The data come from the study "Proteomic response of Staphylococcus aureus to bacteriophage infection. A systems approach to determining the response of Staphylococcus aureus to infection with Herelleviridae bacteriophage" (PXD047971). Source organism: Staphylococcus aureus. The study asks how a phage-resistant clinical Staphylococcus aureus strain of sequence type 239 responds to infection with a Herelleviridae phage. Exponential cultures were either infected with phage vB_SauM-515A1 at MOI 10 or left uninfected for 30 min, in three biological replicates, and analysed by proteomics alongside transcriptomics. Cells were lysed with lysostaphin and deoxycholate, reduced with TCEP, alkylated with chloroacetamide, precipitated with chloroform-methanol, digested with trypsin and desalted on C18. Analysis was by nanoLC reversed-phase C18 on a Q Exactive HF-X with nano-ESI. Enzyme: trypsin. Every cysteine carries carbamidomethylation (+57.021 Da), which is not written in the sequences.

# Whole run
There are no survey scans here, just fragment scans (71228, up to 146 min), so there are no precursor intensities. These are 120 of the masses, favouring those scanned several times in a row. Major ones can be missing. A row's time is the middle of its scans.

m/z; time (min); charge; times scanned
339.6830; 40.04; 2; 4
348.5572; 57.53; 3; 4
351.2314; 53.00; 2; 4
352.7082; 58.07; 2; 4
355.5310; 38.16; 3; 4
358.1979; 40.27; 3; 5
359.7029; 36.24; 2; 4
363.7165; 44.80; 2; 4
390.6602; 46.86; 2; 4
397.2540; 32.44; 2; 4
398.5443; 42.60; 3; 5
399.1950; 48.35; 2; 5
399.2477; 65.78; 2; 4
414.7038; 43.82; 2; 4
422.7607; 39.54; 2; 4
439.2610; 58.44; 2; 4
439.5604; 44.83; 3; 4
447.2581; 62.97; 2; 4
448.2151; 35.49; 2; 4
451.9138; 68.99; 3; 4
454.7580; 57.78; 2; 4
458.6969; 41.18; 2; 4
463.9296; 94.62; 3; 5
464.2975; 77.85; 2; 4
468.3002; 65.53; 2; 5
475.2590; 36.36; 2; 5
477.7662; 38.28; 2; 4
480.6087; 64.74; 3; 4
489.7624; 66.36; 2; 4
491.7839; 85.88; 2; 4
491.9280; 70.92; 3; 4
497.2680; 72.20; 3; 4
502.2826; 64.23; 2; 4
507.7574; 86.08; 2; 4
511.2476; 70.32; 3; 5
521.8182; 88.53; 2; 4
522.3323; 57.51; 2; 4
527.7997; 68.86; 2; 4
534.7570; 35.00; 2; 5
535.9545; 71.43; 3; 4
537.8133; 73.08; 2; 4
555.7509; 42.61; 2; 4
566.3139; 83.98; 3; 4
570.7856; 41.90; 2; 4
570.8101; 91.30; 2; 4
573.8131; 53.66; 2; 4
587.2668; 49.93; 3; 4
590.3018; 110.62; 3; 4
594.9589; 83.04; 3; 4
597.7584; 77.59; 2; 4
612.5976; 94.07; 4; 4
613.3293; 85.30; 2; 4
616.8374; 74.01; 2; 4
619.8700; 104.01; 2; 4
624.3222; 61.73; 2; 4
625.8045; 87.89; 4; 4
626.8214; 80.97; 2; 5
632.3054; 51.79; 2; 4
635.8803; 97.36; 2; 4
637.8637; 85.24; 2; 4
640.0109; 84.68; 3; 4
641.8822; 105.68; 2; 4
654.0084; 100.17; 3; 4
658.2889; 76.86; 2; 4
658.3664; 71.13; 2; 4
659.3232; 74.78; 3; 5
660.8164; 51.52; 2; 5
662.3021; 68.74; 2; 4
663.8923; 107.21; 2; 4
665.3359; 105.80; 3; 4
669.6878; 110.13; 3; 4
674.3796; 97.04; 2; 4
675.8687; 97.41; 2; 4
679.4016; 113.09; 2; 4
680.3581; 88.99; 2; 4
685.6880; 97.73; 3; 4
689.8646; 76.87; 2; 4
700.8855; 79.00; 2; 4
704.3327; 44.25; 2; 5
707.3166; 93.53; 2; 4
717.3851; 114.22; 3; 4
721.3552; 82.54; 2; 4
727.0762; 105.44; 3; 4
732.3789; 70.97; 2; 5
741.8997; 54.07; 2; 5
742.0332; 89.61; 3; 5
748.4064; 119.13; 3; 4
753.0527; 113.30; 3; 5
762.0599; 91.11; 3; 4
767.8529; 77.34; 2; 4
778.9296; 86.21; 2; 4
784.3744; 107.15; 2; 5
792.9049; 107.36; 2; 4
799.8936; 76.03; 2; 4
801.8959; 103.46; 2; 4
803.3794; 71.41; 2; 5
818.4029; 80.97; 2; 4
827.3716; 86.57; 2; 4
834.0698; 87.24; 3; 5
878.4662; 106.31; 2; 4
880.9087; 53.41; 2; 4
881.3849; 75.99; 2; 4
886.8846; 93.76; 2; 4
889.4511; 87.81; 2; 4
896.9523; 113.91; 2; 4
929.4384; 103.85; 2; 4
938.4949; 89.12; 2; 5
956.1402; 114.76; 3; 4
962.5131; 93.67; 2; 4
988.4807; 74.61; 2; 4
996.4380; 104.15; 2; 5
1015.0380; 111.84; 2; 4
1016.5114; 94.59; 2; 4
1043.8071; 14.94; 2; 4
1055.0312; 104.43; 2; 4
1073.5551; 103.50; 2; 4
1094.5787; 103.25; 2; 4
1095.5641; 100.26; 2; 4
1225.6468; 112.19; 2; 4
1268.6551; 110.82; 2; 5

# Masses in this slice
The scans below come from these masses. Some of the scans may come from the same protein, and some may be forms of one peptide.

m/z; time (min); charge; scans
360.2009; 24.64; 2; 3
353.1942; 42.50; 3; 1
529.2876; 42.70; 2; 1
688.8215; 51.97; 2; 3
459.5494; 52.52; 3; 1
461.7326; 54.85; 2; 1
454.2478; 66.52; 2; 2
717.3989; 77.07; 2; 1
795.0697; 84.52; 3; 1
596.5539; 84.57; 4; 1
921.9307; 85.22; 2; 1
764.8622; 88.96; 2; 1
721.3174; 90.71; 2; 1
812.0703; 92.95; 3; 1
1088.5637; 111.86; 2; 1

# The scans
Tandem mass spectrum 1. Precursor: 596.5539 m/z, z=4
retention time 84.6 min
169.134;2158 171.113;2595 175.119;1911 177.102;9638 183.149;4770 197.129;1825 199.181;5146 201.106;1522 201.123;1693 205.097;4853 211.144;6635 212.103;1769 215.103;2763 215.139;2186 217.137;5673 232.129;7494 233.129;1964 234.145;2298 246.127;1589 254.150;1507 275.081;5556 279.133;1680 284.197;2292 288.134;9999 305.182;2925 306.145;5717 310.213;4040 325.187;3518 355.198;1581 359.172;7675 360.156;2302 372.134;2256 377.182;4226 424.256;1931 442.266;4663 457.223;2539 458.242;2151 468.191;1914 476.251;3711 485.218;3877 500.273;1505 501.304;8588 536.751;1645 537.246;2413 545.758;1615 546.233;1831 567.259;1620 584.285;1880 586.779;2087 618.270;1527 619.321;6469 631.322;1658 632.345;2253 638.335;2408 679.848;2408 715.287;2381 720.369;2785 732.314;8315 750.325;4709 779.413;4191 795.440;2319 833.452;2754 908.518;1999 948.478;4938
Fragment ions: 305.182 y3 +GTK; 501.304 y5 +PV; 632.345 y6 +M; 779.413 y7 +F; 171.113 b2 +LG; 284.197 b3 +I; 500.273 b10++; 679.848 b13-H2O++
Possible peptides:
- LGIVHTPHGSFETPMFMPVGTK | 0.90

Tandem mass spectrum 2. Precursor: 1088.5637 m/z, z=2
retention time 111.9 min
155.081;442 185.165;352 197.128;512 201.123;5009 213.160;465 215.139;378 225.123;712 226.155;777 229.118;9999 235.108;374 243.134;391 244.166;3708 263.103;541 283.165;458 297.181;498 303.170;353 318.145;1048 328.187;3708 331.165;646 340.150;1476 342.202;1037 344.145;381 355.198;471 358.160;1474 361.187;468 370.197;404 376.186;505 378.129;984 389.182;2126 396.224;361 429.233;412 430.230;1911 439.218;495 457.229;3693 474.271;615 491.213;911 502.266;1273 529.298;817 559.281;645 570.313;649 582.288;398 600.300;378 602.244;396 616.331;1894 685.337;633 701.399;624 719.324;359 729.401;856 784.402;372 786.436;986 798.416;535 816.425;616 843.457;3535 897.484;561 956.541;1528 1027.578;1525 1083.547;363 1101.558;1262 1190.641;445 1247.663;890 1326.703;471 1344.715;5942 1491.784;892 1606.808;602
Fragment ions: 244.166 y2 +PK; 430.230 y4 +GE; 529.298 y5 +V; 616.331 y6 +S; 786.436 y8 +GL; 843.457 y9 +G; 956.541 y10 +I; 1027.578 y11 +A; 1190.641 y12 +Y; 1247.663 y13 +G; 1344.715 y14 +P; 1491.784 y15 +F; 1606.808 y16 +D; 229.118 b2 +DL; 328.187 b3 +V; 457.229 b4 +E; 570.313 b5 +L; 685.337 b6 +D; 226.155 y2-H2O; 355.198 y3-H2O; 1326.703 y14-H2O; 439.218 b4-H2O; 201.123 a2; 429.233 a4; 155.081 int. PG; 185.165 int. LV-CO; 213.160 int. LV; 215.139 int. EL-CO; 225.123 int. EL-H2O; 235.108 int. YA; 243.134 int. EL; 263.103 int. DF; 318.145 int. PGY; 340.150 int. ELD-H2O; 342.202 int. LVE; 358.160 int. ELD; 376.186 int. LDF; 389.182 int. PGYA; 502.266 int. PGYAI
Possible peptides:
- DLVELDFPGYAIGGLSVGEPK | 0.99

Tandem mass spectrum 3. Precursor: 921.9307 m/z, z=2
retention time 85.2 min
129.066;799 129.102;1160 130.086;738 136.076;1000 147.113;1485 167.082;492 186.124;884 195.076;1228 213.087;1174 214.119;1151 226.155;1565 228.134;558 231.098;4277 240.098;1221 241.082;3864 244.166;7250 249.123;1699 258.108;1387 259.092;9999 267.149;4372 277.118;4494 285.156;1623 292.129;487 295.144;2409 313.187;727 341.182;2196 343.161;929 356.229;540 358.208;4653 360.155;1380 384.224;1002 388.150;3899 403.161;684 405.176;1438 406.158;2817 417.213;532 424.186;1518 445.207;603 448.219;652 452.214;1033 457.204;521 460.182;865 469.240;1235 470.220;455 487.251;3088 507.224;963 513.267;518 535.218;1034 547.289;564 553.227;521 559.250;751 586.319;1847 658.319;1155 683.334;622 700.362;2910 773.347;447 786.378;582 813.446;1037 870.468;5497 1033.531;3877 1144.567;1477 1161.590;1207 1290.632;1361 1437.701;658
Fragment ions: 147.113 y1 +K; 244.166 y2 +P; 358.208 y3 +N; 487.251 y4 +E; 586.319 y5 +V; 700.362 y6 +N; 813.446 y7 +L; 870.468 y8 +G; 1033.531 y9 +Y; 1161.590 y10 +Q; 1290.632 y11 +E; 1437.701 y12 +F; 259.092 b2 +EE; 406.158 b3 +F; 553.227 b4 +F; 129.102 y1-H2O; 130.086 y1-NH3; 226.155 y2-H2O; 341.182 y3-NH3; 469.240 y4-H2O; 470.220 y4-NH3; 683.334 y6-NH3; 1144.567 y10-NH3; 241.082 b2-H2O; 388.150 b3-H2O; 535.218 b4-H2O; 231.098 a2; 186.124 int. NV-CO; 214.119 int. NV; 228.134 int. LN; 240.098 int. EQ-H2O; 249.123 int. EF-CO; 258.108 int. EQ; 267.149 int. FF-CO; 277.118 int. EF; 285.156 int. GLN; 292.129 int. QY; 295.144 int. FF; 343.161 int. NVE; 384.224 int. GLNV; 405.176 int. FEQ; 424.186 int. EFF; 448.219 int. YGLN; 457.204 int. NVEN; 136.076 imm(Y)
Possible peptides:
- EEFFEQYGLNVENPK | 0.99

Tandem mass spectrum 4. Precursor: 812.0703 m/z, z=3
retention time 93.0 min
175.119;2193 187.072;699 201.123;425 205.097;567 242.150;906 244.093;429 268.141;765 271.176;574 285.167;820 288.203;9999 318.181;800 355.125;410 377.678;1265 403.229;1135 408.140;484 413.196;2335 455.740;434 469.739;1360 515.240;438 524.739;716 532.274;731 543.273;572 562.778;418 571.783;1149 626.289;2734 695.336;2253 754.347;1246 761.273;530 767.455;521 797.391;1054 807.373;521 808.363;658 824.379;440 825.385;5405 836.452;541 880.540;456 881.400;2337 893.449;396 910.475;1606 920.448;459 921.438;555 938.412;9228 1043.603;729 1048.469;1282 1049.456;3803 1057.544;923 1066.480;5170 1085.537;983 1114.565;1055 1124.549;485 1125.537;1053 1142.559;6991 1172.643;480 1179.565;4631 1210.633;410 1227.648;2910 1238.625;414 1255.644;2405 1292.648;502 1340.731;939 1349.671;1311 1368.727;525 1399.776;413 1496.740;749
Fragment ions: 175.119 y1 +R; 288.203 y2 +L; 403.229 y3 +D; 532.274 y4 +E; 695.336 y5 +Y; 824.379 y6 +E; 881.400 y7 +G; 1066.480 y9 +QG; 1179.565 y10 +I; 1292.648 y11 +I; 1349.671 y12 +G; 1496.740 y13 +F; 285.167 b2 +QR; 626.289 b5 +PED; 754.347 b6 +Q; 377.678 b6++; 825.385 b7 +A; 413.196 b7++; 469.739 b8++ +L; 1085.537 b9 +F; 543.273 b9++; 1142.559 b10 +G; 571.783 b10++; 1255.644 b11 +I; 1368.727 b12 +I; 271.176 y2-NH3; 1048.469 y9-H2O; 1049.456 y9-NH3; 524.739 y9-H2O++; 268.141 b2-NH3; 807.373 b7-H2O; 808.363 b7-NH3; 921.438 b8-NH3; 1124.549 b10-H2O; 1125.537 b10-NH3; 562.778 b10-H2O++; 1238.625 b11-NH3; 797.391 a7; 1057.544 a9; 1114.565 a10; 1227.648 a11; 1340.731 a12; 187.072 int. GE; 205.097 int. FG; 242.150 int. IQ; 244.093 int. DQ; 318.181 int. LFG; 408.140 int. YED
Possible peptides:
- QRPEDQALFGIIQGGEYEDLR | 0.99

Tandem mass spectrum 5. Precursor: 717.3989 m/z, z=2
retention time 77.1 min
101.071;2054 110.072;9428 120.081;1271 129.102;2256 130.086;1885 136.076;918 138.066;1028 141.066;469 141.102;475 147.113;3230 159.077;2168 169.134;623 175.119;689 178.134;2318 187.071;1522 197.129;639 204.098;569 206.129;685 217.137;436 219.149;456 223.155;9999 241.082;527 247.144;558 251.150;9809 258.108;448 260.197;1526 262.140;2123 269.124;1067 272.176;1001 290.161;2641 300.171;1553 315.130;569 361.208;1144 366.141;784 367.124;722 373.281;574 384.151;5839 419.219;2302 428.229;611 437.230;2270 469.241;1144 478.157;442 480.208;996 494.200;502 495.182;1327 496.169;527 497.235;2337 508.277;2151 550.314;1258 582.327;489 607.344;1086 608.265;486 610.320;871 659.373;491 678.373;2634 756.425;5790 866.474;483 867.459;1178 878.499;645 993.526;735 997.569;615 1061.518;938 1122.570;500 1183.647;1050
Fragment ions: 147.113 y1 +K; 260.197 y2 +I; 373.281 y3 +I; 659.373 y6 +GND; 756.425 y7 +P; 997.569 y9 +LQ; 1183.647 y10 +W; 251.150 b2 +HL; 437.230 b3 +W; 550.314 b4 +L; 678.373 b5 +Q; 1061.518 b9; 129.102 y1-H2O; 130.086 y1-NH3; 866.474 y8-H2O; 867.459 y8-NH3; 419.219 b3-H2O; 223.155 a2; 269.124 int. PGN; 272.176 int. LW-CO; 300.171 int. LW; 384.151 int. PGND; 428.229 int. WLQ; 497.235 int. PGNDI; 610.320 int. PGNDII; 101.071 imm(Q); 110.072 imm(H)
Possible peptides:
- HLWLQPGNDIIK | 0.99

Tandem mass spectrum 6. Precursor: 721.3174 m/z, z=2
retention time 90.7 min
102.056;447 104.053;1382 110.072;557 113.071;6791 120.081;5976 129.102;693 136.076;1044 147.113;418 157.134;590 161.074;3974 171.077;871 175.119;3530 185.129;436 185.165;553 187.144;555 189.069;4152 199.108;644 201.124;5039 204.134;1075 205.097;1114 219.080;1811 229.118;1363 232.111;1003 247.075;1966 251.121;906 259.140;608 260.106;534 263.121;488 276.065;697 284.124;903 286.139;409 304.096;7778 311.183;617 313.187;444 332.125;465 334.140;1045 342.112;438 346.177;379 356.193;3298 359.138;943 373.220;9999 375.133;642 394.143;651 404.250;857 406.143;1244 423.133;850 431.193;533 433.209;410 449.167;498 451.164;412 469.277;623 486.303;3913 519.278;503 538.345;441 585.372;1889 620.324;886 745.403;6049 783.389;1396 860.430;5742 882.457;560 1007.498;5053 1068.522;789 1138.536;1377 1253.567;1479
Fragment ions: 175.119 y1 +R; 373.220 y3 +PT; 486.303 y4 +L; 585.372 y5 +V; 745.403 y6 +C; 860.430 y7 +D; 1007.498 y8 +F; 1138.536 y9 +M; 1253.567 y10 +D; 189.069 b2 +GM; 304.096 b3 +D; 259.140 y2-NH3; 356.193 y3-NH3; 469.277 y4-NH3; 161.074 a2; 199.108 int. PT; 219.080 int. MD-CO; 232.111 int. CV-CO; 247.075 int. MD; 260.106 int. CV; 276.065 int. DC; 375.133 int. DCV; 394.143 int. DMF; 423.133 int. FDC; 104.053 imm(M); 120.081 imm(F)
Possible peptides:
- GMDMFDCVLPTR | 0.99

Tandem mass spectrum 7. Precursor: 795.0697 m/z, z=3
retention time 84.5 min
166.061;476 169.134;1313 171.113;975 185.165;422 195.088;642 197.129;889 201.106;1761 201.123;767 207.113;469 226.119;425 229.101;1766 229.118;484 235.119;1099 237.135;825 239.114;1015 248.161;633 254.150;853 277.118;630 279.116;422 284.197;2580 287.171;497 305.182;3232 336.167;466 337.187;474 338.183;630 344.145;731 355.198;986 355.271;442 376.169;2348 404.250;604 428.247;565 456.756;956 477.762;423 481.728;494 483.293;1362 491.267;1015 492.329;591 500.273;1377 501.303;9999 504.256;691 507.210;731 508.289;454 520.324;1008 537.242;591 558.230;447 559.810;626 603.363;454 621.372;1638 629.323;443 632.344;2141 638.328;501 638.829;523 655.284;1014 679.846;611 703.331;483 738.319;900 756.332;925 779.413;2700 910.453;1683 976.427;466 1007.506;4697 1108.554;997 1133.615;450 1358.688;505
Same neutral mass as scan 1, in a different charge state and at about the same time. The peaks in common include that scan's b2, b3, b10++, y3, y5, y6 and y7.
Fragment ions: 248.161 y2 +TK; 305.182 y3 +G; 404.250 y4 +V; 501.303 y5 +P; 632.344 y6 +M; 779.413 y7 +F; 910.453 y8 +M; 1007.506 y9 +P; 504.256 y9++; 1108.554 y10 +T; 171.113 b2 +LG; 284.197 b3 +I; 520.324 b5 +VH; 621.372 b6 +T; 428.247 b8++ +PH; 456.756 b9++ +G; 500.273 b10++ +S; 638.328 b12++ +FE; 287.171 y3-H2O; 483.293 y5-H2O; 603.363 b6-H2O; 491.267 b10-H2O++; 629.323 b12-H2O++; 1358.688 b13-H2O; 679.846 b13-H2O++; 492.329 a5; 169.134 int. PV-CO; 195.088 int. HG; 197.129 int. PV; 201.106 int. PM-CO; 229.101 int. PM; 235.119 int. PH; 237.135 int. VH; 239.114 int. HT; 254.150 int. PVG; 277.118 int. FE; 279.116 int. MF; 336.167 int. HTP; 338.183 int. VHT; 355.198 int. PVGT; 376.169 int. PMF; 507.210 int. PMFM; 655.284 int. PHGSFE; 703.331 int. PMFMPV; 638.829 b12++ M+1
Possible peptides:
- LGIVHTPHGSFETPMFMPVGTK | 0.99

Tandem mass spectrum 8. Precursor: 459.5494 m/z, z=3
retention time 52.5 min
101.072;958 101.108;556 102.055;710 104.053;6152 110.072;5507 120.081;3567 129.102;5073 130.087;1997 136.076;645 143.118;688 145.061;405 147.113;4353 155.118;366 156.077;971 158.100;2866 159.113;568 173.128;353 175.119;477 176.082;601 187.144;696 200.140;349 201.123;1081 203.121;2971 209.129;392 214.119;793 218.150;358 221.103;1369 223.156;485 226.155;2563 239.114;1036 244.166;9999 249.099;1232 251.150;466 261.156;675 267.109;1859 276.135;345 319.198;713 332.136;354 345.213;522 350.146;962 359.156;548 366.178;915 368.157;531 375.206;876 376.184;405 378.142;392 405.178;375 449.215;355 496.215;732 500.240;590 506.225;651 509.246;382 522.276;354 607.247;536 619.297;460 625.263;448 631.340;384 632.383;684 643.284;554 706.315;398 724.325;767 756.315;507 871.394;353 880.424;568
Fragment ions: 147.113 y1 +K; 244.166 y2 +P; 375.206 y3 +M; 522.276 y4 +F; 880.424 y7 +TEQ; 509.246 y8++ +H; 129.102 y1-H2O; 130.087 y1-NH3; 226.155 y2-H2O; 500.240 y8-H2O++; 203.121 a2; 221.103 int. HT-H2O; 239.114 int. HT; 249.099 int. EH-H2O; 267.109 int. EH; 276.135 int. QF; 350.146 int. EHT-H2O; 359.156 int. TEQ; 366.178 int. VEH; 368.157 int. EHT; 405.178 int. EQF; 496.215 int. HTEQ; 506.225 int. TEQF; 101.072 imm(Q); 101.108 imm(K); 102.055 imm(E); 104.053 imm(M); 110.072 imm(H); 120.081 imm(F)
Possible peptides:
- MVEHTEQFMPK | 0.99

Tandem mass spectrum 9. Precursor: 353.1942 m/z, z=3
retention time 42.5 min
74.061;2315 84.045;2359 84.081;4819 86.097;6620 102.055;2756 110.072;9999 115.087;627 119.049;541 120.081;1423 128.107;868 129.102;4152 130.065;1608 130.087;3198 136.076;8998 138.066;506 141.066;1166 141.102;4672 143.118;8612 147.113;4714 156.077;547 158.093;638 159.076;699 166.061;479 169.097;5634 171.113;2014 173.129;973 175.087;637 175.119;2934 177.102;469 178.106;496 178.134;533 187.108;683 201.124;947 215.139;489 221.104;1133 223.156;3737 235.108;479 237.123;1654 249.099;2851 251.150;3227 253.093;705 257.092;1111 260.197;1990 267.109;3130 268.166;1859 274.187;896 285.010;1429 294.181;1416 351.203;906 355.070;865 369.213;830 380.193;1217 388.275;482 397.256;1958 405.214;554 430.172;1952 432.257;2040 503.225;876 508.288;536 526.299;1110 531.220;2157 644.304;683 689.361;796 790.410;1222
Fragment ions: 147.113 y1 +K; 74.061 y1++; 260.197 y2 +I; 397.256 y3 +H; 526.299 y4 +E; 689.361 y5 +Y; 790.410 y6 +T; 169.097 b2 +PA; 268.166 b3 +V; 369.213 b4 +T; 129.102 y1-H2O; 130.087 y1-NH3; 508.288 y4-H2O; 351.203 b4-H2O; 141.102 a2; 143.118 int. AV-CO; 171.113 int. AV; 173.129 int. VT-CO; 201.124 int. VT; 223.156 int. HI-CO; 249.099 int. EH-H2O; 251.150 int. HI; 267.109 int. EH; 380.193 int. EHI; 430.172 int. YEH; 531.220 int. TYEH; 84.045 imm(E-H2O); 84.081 imm(K-NH3); 86.097 imm(L/I); 102.055 imm(E); 110.072 imm(H); 136.076 imm(Y)
Possible peptides:
- PAVTYEHIK | 0.99

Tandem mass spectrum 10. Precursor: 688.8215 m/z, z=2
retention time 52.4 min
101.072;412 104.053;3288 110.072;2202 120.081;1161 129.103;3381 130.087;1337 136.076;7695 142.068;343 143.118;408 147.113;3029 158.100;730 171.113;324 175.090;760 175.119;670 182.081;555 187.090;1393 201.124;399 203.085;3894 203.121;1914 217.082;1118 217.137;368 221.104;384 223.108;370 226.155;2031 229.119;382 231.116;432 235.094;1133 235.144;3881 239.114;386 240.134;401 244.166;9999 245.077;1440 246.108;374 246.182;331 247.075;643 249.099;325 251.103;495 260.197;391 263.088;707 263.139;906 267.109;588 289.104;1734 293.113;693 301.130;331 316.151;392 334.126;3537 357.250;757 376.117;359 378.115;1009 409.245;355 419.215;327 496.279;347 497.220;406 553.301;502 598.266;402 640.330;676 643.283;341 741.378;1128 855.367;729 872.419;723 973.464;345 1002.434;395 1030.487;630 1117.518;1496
Fragment ions: 147.113 y1 +K; 244.166 y2 +P; 231.116 b2 +MV; 497.220 b4 +EH; 598.266 b5 +T; 855.367 b7 +EQ; 1002.434 b8 +F; 129.103 y1-H2O; 130.087 y1-NH3; 226.155 y2-H2O; 203.121 a2; 101.072 imm(Q); 104.053 imm(M); 110.072 imm(H); 120.081 imm(F)
Possible peptides:
- MVEHTEQFMPK | 0.99

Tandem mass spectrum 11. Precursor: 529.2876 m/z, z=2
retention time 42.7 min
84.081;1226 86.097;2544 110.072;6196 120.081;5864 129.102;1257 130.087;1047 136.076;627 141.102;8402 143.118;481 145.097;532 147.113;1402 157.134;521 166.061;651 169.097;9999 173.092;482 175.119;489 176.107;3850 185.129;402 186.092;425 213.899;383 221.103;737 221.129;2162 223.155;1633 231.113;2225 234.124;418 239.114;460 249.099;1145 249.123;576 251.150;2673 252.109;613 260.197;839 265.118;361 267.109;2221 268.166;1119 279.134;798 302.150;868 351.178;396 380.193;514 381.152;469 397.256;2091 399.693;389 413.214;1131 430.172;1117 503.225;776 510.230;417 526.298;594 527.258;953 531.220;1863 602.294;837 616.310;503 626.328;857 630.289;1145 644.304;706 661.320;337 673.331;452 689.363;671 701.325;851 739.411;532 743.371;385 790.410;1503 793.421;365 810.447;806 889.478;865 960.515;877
The same neutral mass as scan 9, at another charge and at about the same time. Shared peaks include that scan's b2, b3, y1, y2, y3, y4, y5 and y6.
Fragment ions: 147.113 y1 +K; 260.197 y2 +I; 397.256 y3 +H; 526.298 y4 +E; 689.363 y5 +Y; 790.410 y6 +T; 889.478 y7 +V; 960.515 y8 +A; 169.097 b2 +PA; 268.166 b3 +V; 661.320 b6 +TYE; 399.693 b7++ +H; 129.102 y1-H2O; 130.087 y1-NH3; 141.102 a2; 223.155 int. HI-CO; 239.114 int. EH-CO; 249.099 int. EH-H2O; 251.150 int. HI; 265.118 int. TY; 267.109 int. EH; 380.193 int. EHI; 430.172 int. YEH; 531.220 int. TYEH; 84.081 imm(K-NH3); 86.097 imm(L/I); 110.072 imm(H); 136.076 imm(Y)
Possible peptides:
- PAVTYEHIK | 0.99

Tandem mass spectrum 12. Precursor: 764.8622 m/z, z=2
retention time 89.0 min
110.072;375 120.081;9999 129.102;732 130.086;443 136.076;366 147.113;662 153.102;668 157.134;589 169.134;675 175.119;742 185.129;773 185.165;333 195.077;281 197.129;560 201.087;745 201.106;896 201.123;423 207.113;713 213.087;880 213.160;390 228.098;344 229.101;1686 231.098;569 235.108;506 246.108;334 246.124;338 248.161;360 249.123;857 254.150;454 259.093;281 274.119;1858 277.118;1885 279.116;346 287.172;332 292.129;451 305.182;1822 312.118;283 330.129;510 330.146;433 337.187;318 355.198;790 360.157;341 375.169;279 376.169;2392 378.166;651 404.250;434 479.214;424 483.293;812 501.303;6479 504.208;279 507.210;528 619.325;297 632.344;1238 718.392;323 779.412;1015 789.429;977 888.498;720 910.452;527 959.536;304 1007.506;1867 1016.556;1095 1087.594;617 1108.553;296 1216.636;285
Relative to scan 1, this peptide measures about 854.48 Da lighter. Shared peaks include scan 1's y3, y5, y6 and y7.
Fragment ions: 147.113 y1 +K; 248.161 y2 +T; 305.182 y3 +G; 404.250 y4 +V; 501.303 y5 +P; 632.344 y6 +M; 779.412 y7 +F; 910.452 y8 +M; 1007.506 y9 +P; 1108.553 y10 +T; 292.129 b3 +GSF; 129.102 y1-H2O; 130.086 y1-NH3; 287.172 y3-H2O; 483.293 y5-H2O; 274.119 b3-H2O; 504.208 b5-H2O; 169.134 int. PV-CO; 197.129 int. PV; 201.106 int. PM-CO; 207.113 int. SF-CO; 213.087 int. ET-H2O; 229.101 int. PM; 231.098 int. ET; 235.108 int. SF; 249.123 int. FE-CO; 254.150 int. PVG; 277.118 int. FE; 279.116 int. MF; 330.146 int. TPM; 355.198 int. PVGT; 360.157 int. FET-H2O; 376.169 int. PMF; 378.166 int. FET; 507.210 int. PMFM; 120.081 imm(F)
Possible peptides:
- GSFETPMFMPVGTK | 0.99

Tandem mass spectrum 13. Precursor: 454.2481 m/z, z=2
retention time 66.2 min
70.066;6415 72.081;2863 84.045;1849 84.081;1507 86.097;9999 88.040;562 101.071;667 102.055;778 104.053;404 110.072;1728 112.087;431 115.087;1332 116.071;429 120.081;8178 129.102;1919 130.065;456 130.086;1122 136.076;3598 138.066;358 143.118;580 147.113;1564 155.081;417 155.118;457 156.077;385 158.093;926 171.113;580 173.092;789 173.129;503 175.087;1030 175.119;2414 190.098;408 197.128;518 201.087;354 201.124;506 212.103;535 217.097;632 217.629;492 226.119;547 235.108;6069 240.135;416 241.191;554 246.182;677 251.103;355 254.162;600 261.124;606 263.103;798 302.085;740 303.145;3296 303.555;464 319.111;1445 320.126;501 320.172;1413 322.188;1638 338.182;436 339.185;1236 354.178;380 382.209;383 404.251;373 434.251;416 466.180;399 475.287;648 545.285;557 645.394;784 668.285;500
Fragment ions: 147.113 y1 +K; 246.182 y2 +V; 404.251 y4 +GT; 475.287 y5 +A; 645.394 y7 +GL; 263.103 b2 +DF; 320.126 b3 +G; 129.102 y1-H2O; 130.086 y1-NH3; 88.040 a1; 235.108 a2; 143.118 int. GL-CO; 171.113 int. GL; 173.129 int. TV-CO; 201.124 int. TV; 72.081 imm(V); 84.081 imm(K-NH3); 86.097 imm(L/I); 120.081 imm(F)
Possible peptides:
- DFGLAGTVK | 0.99

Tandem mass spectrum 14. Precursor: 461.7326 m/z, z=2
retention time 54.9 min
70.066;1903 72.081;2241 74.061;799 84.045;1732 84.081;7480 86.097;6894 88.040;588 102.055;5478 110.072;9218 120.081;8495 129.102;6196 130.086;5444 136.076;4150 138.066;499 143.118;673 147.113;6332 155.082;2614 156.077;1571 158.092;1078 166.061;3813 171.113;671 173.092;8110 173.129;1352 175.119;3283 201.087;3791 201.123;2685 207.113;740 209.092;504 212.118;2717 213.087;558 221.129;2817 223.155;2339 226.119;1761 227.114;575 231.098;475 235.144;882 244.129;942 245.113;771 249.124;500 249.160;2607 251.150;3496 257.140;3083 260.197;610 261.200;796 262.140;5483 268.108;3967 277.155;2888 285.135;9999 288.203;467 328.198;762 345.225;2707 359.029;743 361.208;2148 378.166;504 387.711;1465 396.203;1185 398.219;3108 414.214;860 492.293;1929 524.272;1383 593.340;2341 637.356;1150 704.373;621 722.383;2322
Fragment ions: 175.119 y1 +R; 288.203 y2 +I; 345.225 y3 +G; 492.293 y4 +F; 593.340 y5 +T; 722.383 y6 +E; 201.087 b2 +AE; 158.092 y1-NH3; 328.198 y3-NH3; 704.373 y6-H2O; 173.092 a2; 378.166 int. ETF; 74.061 imm(T); 84.045 imm(E-H2O); 86.097 imm(L/I); 102.055 imm(E); 120.081 imm(F)
Possible peptides:
- AEETFGIR | 0.90
Likely co-fragmented peptide: FHLYVDK [z=2] - 147.113 y1; 262.140 y2; 285.135 b2; 361.208 y3; 398.219 b3; 524.272 y4; 637.356 y5

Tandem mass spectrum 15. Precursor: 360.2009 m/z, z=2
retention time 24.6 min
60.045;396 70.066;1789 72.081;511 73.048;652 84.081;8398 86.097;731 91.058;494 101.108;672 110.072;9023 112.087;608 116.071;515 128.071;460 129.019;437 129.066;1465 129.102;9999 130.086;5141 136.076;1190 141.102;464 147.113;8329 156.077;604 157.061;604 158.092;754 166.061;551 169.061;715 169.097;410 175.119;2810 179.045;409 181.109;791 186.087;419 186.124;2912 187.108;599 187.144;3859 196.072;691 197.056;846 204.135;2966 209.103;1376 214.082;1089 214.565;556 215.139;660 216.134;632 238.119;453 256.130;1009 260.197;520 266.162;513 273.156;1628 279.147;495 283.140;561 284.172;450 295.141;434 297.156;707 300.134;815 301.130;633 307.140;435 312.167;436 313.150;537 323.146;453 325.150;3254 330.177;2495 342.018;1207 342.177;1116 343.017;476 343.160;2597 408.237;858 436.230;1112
Fragment ions: 147.113 y1 +K; 284.172 y2 +H; 209.103 b2 +HA; 323.146 b4 +GG; 436.230 b5 +L; 129.102 y1-H2O; 130.086 y1-NH3; 266.162 y2-H2O; 181.109 a2; 408.237 a5; 186.087 int. AGG; 84.081 imm(K-NH3); 86.097 imm(L/I); 101.108 imm(K); 110.072 imm(H)
Possible peptides:
- HAGGLHK | 0.35
- something else | 0.65

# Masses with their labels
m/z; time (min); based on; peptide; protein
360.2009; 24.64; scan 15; HAGGLHK (only a guess); tgt, if the peptide is right
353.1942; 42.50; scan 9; PAVTYEHIK; tgt
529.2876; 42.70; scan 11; PAVTYEHIK; tgt
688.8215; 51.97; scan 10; MVEHTEQFMPK; tgt
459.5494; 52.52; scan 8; MVEHTEQFMPK; tgt
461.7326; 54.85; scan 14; AEETFGIR; tgt
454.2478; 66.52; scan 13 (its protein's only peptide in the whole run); DFGLAGTVK; Lipoprotein (A0A8G2M894) (rests on one peptide)
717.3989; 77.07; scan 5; HLWLQPGNDIIK; tgt
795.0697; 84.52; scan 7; LGIVHTPHGSFETPMFMPVGTK; tgt
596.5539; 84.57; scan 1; LGIVHTPHGSFETPMFMPVGTK; tgt
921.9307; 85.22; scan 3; EEFFEQYGLNVENPK; tgt
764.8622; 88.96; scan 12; GSFETPMFMPVGTK; tgt
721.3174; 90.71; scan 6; GMDMFDCVLPTR; tgt
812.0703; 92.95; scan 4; QRPEDQALFGIIQGGEYEDLR; tgt
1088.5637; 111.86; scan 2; DLVELDFPGYAIGGLSVGEPK; tgt

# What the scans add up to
- Scans 1, 2, 3, 4, 5, 6, 7, 8, 9, 10, 11, 12 and 14: 10 peptides of Queuine tRNA-ribosyltransferase (tgt, P66904). These scans cover residues 2-10, 19-40, 65-76, 179-199, 205-225, 231-241, 263-274, 325-332 and 363-377 of its 379 residues. Scan 15 may belong here too.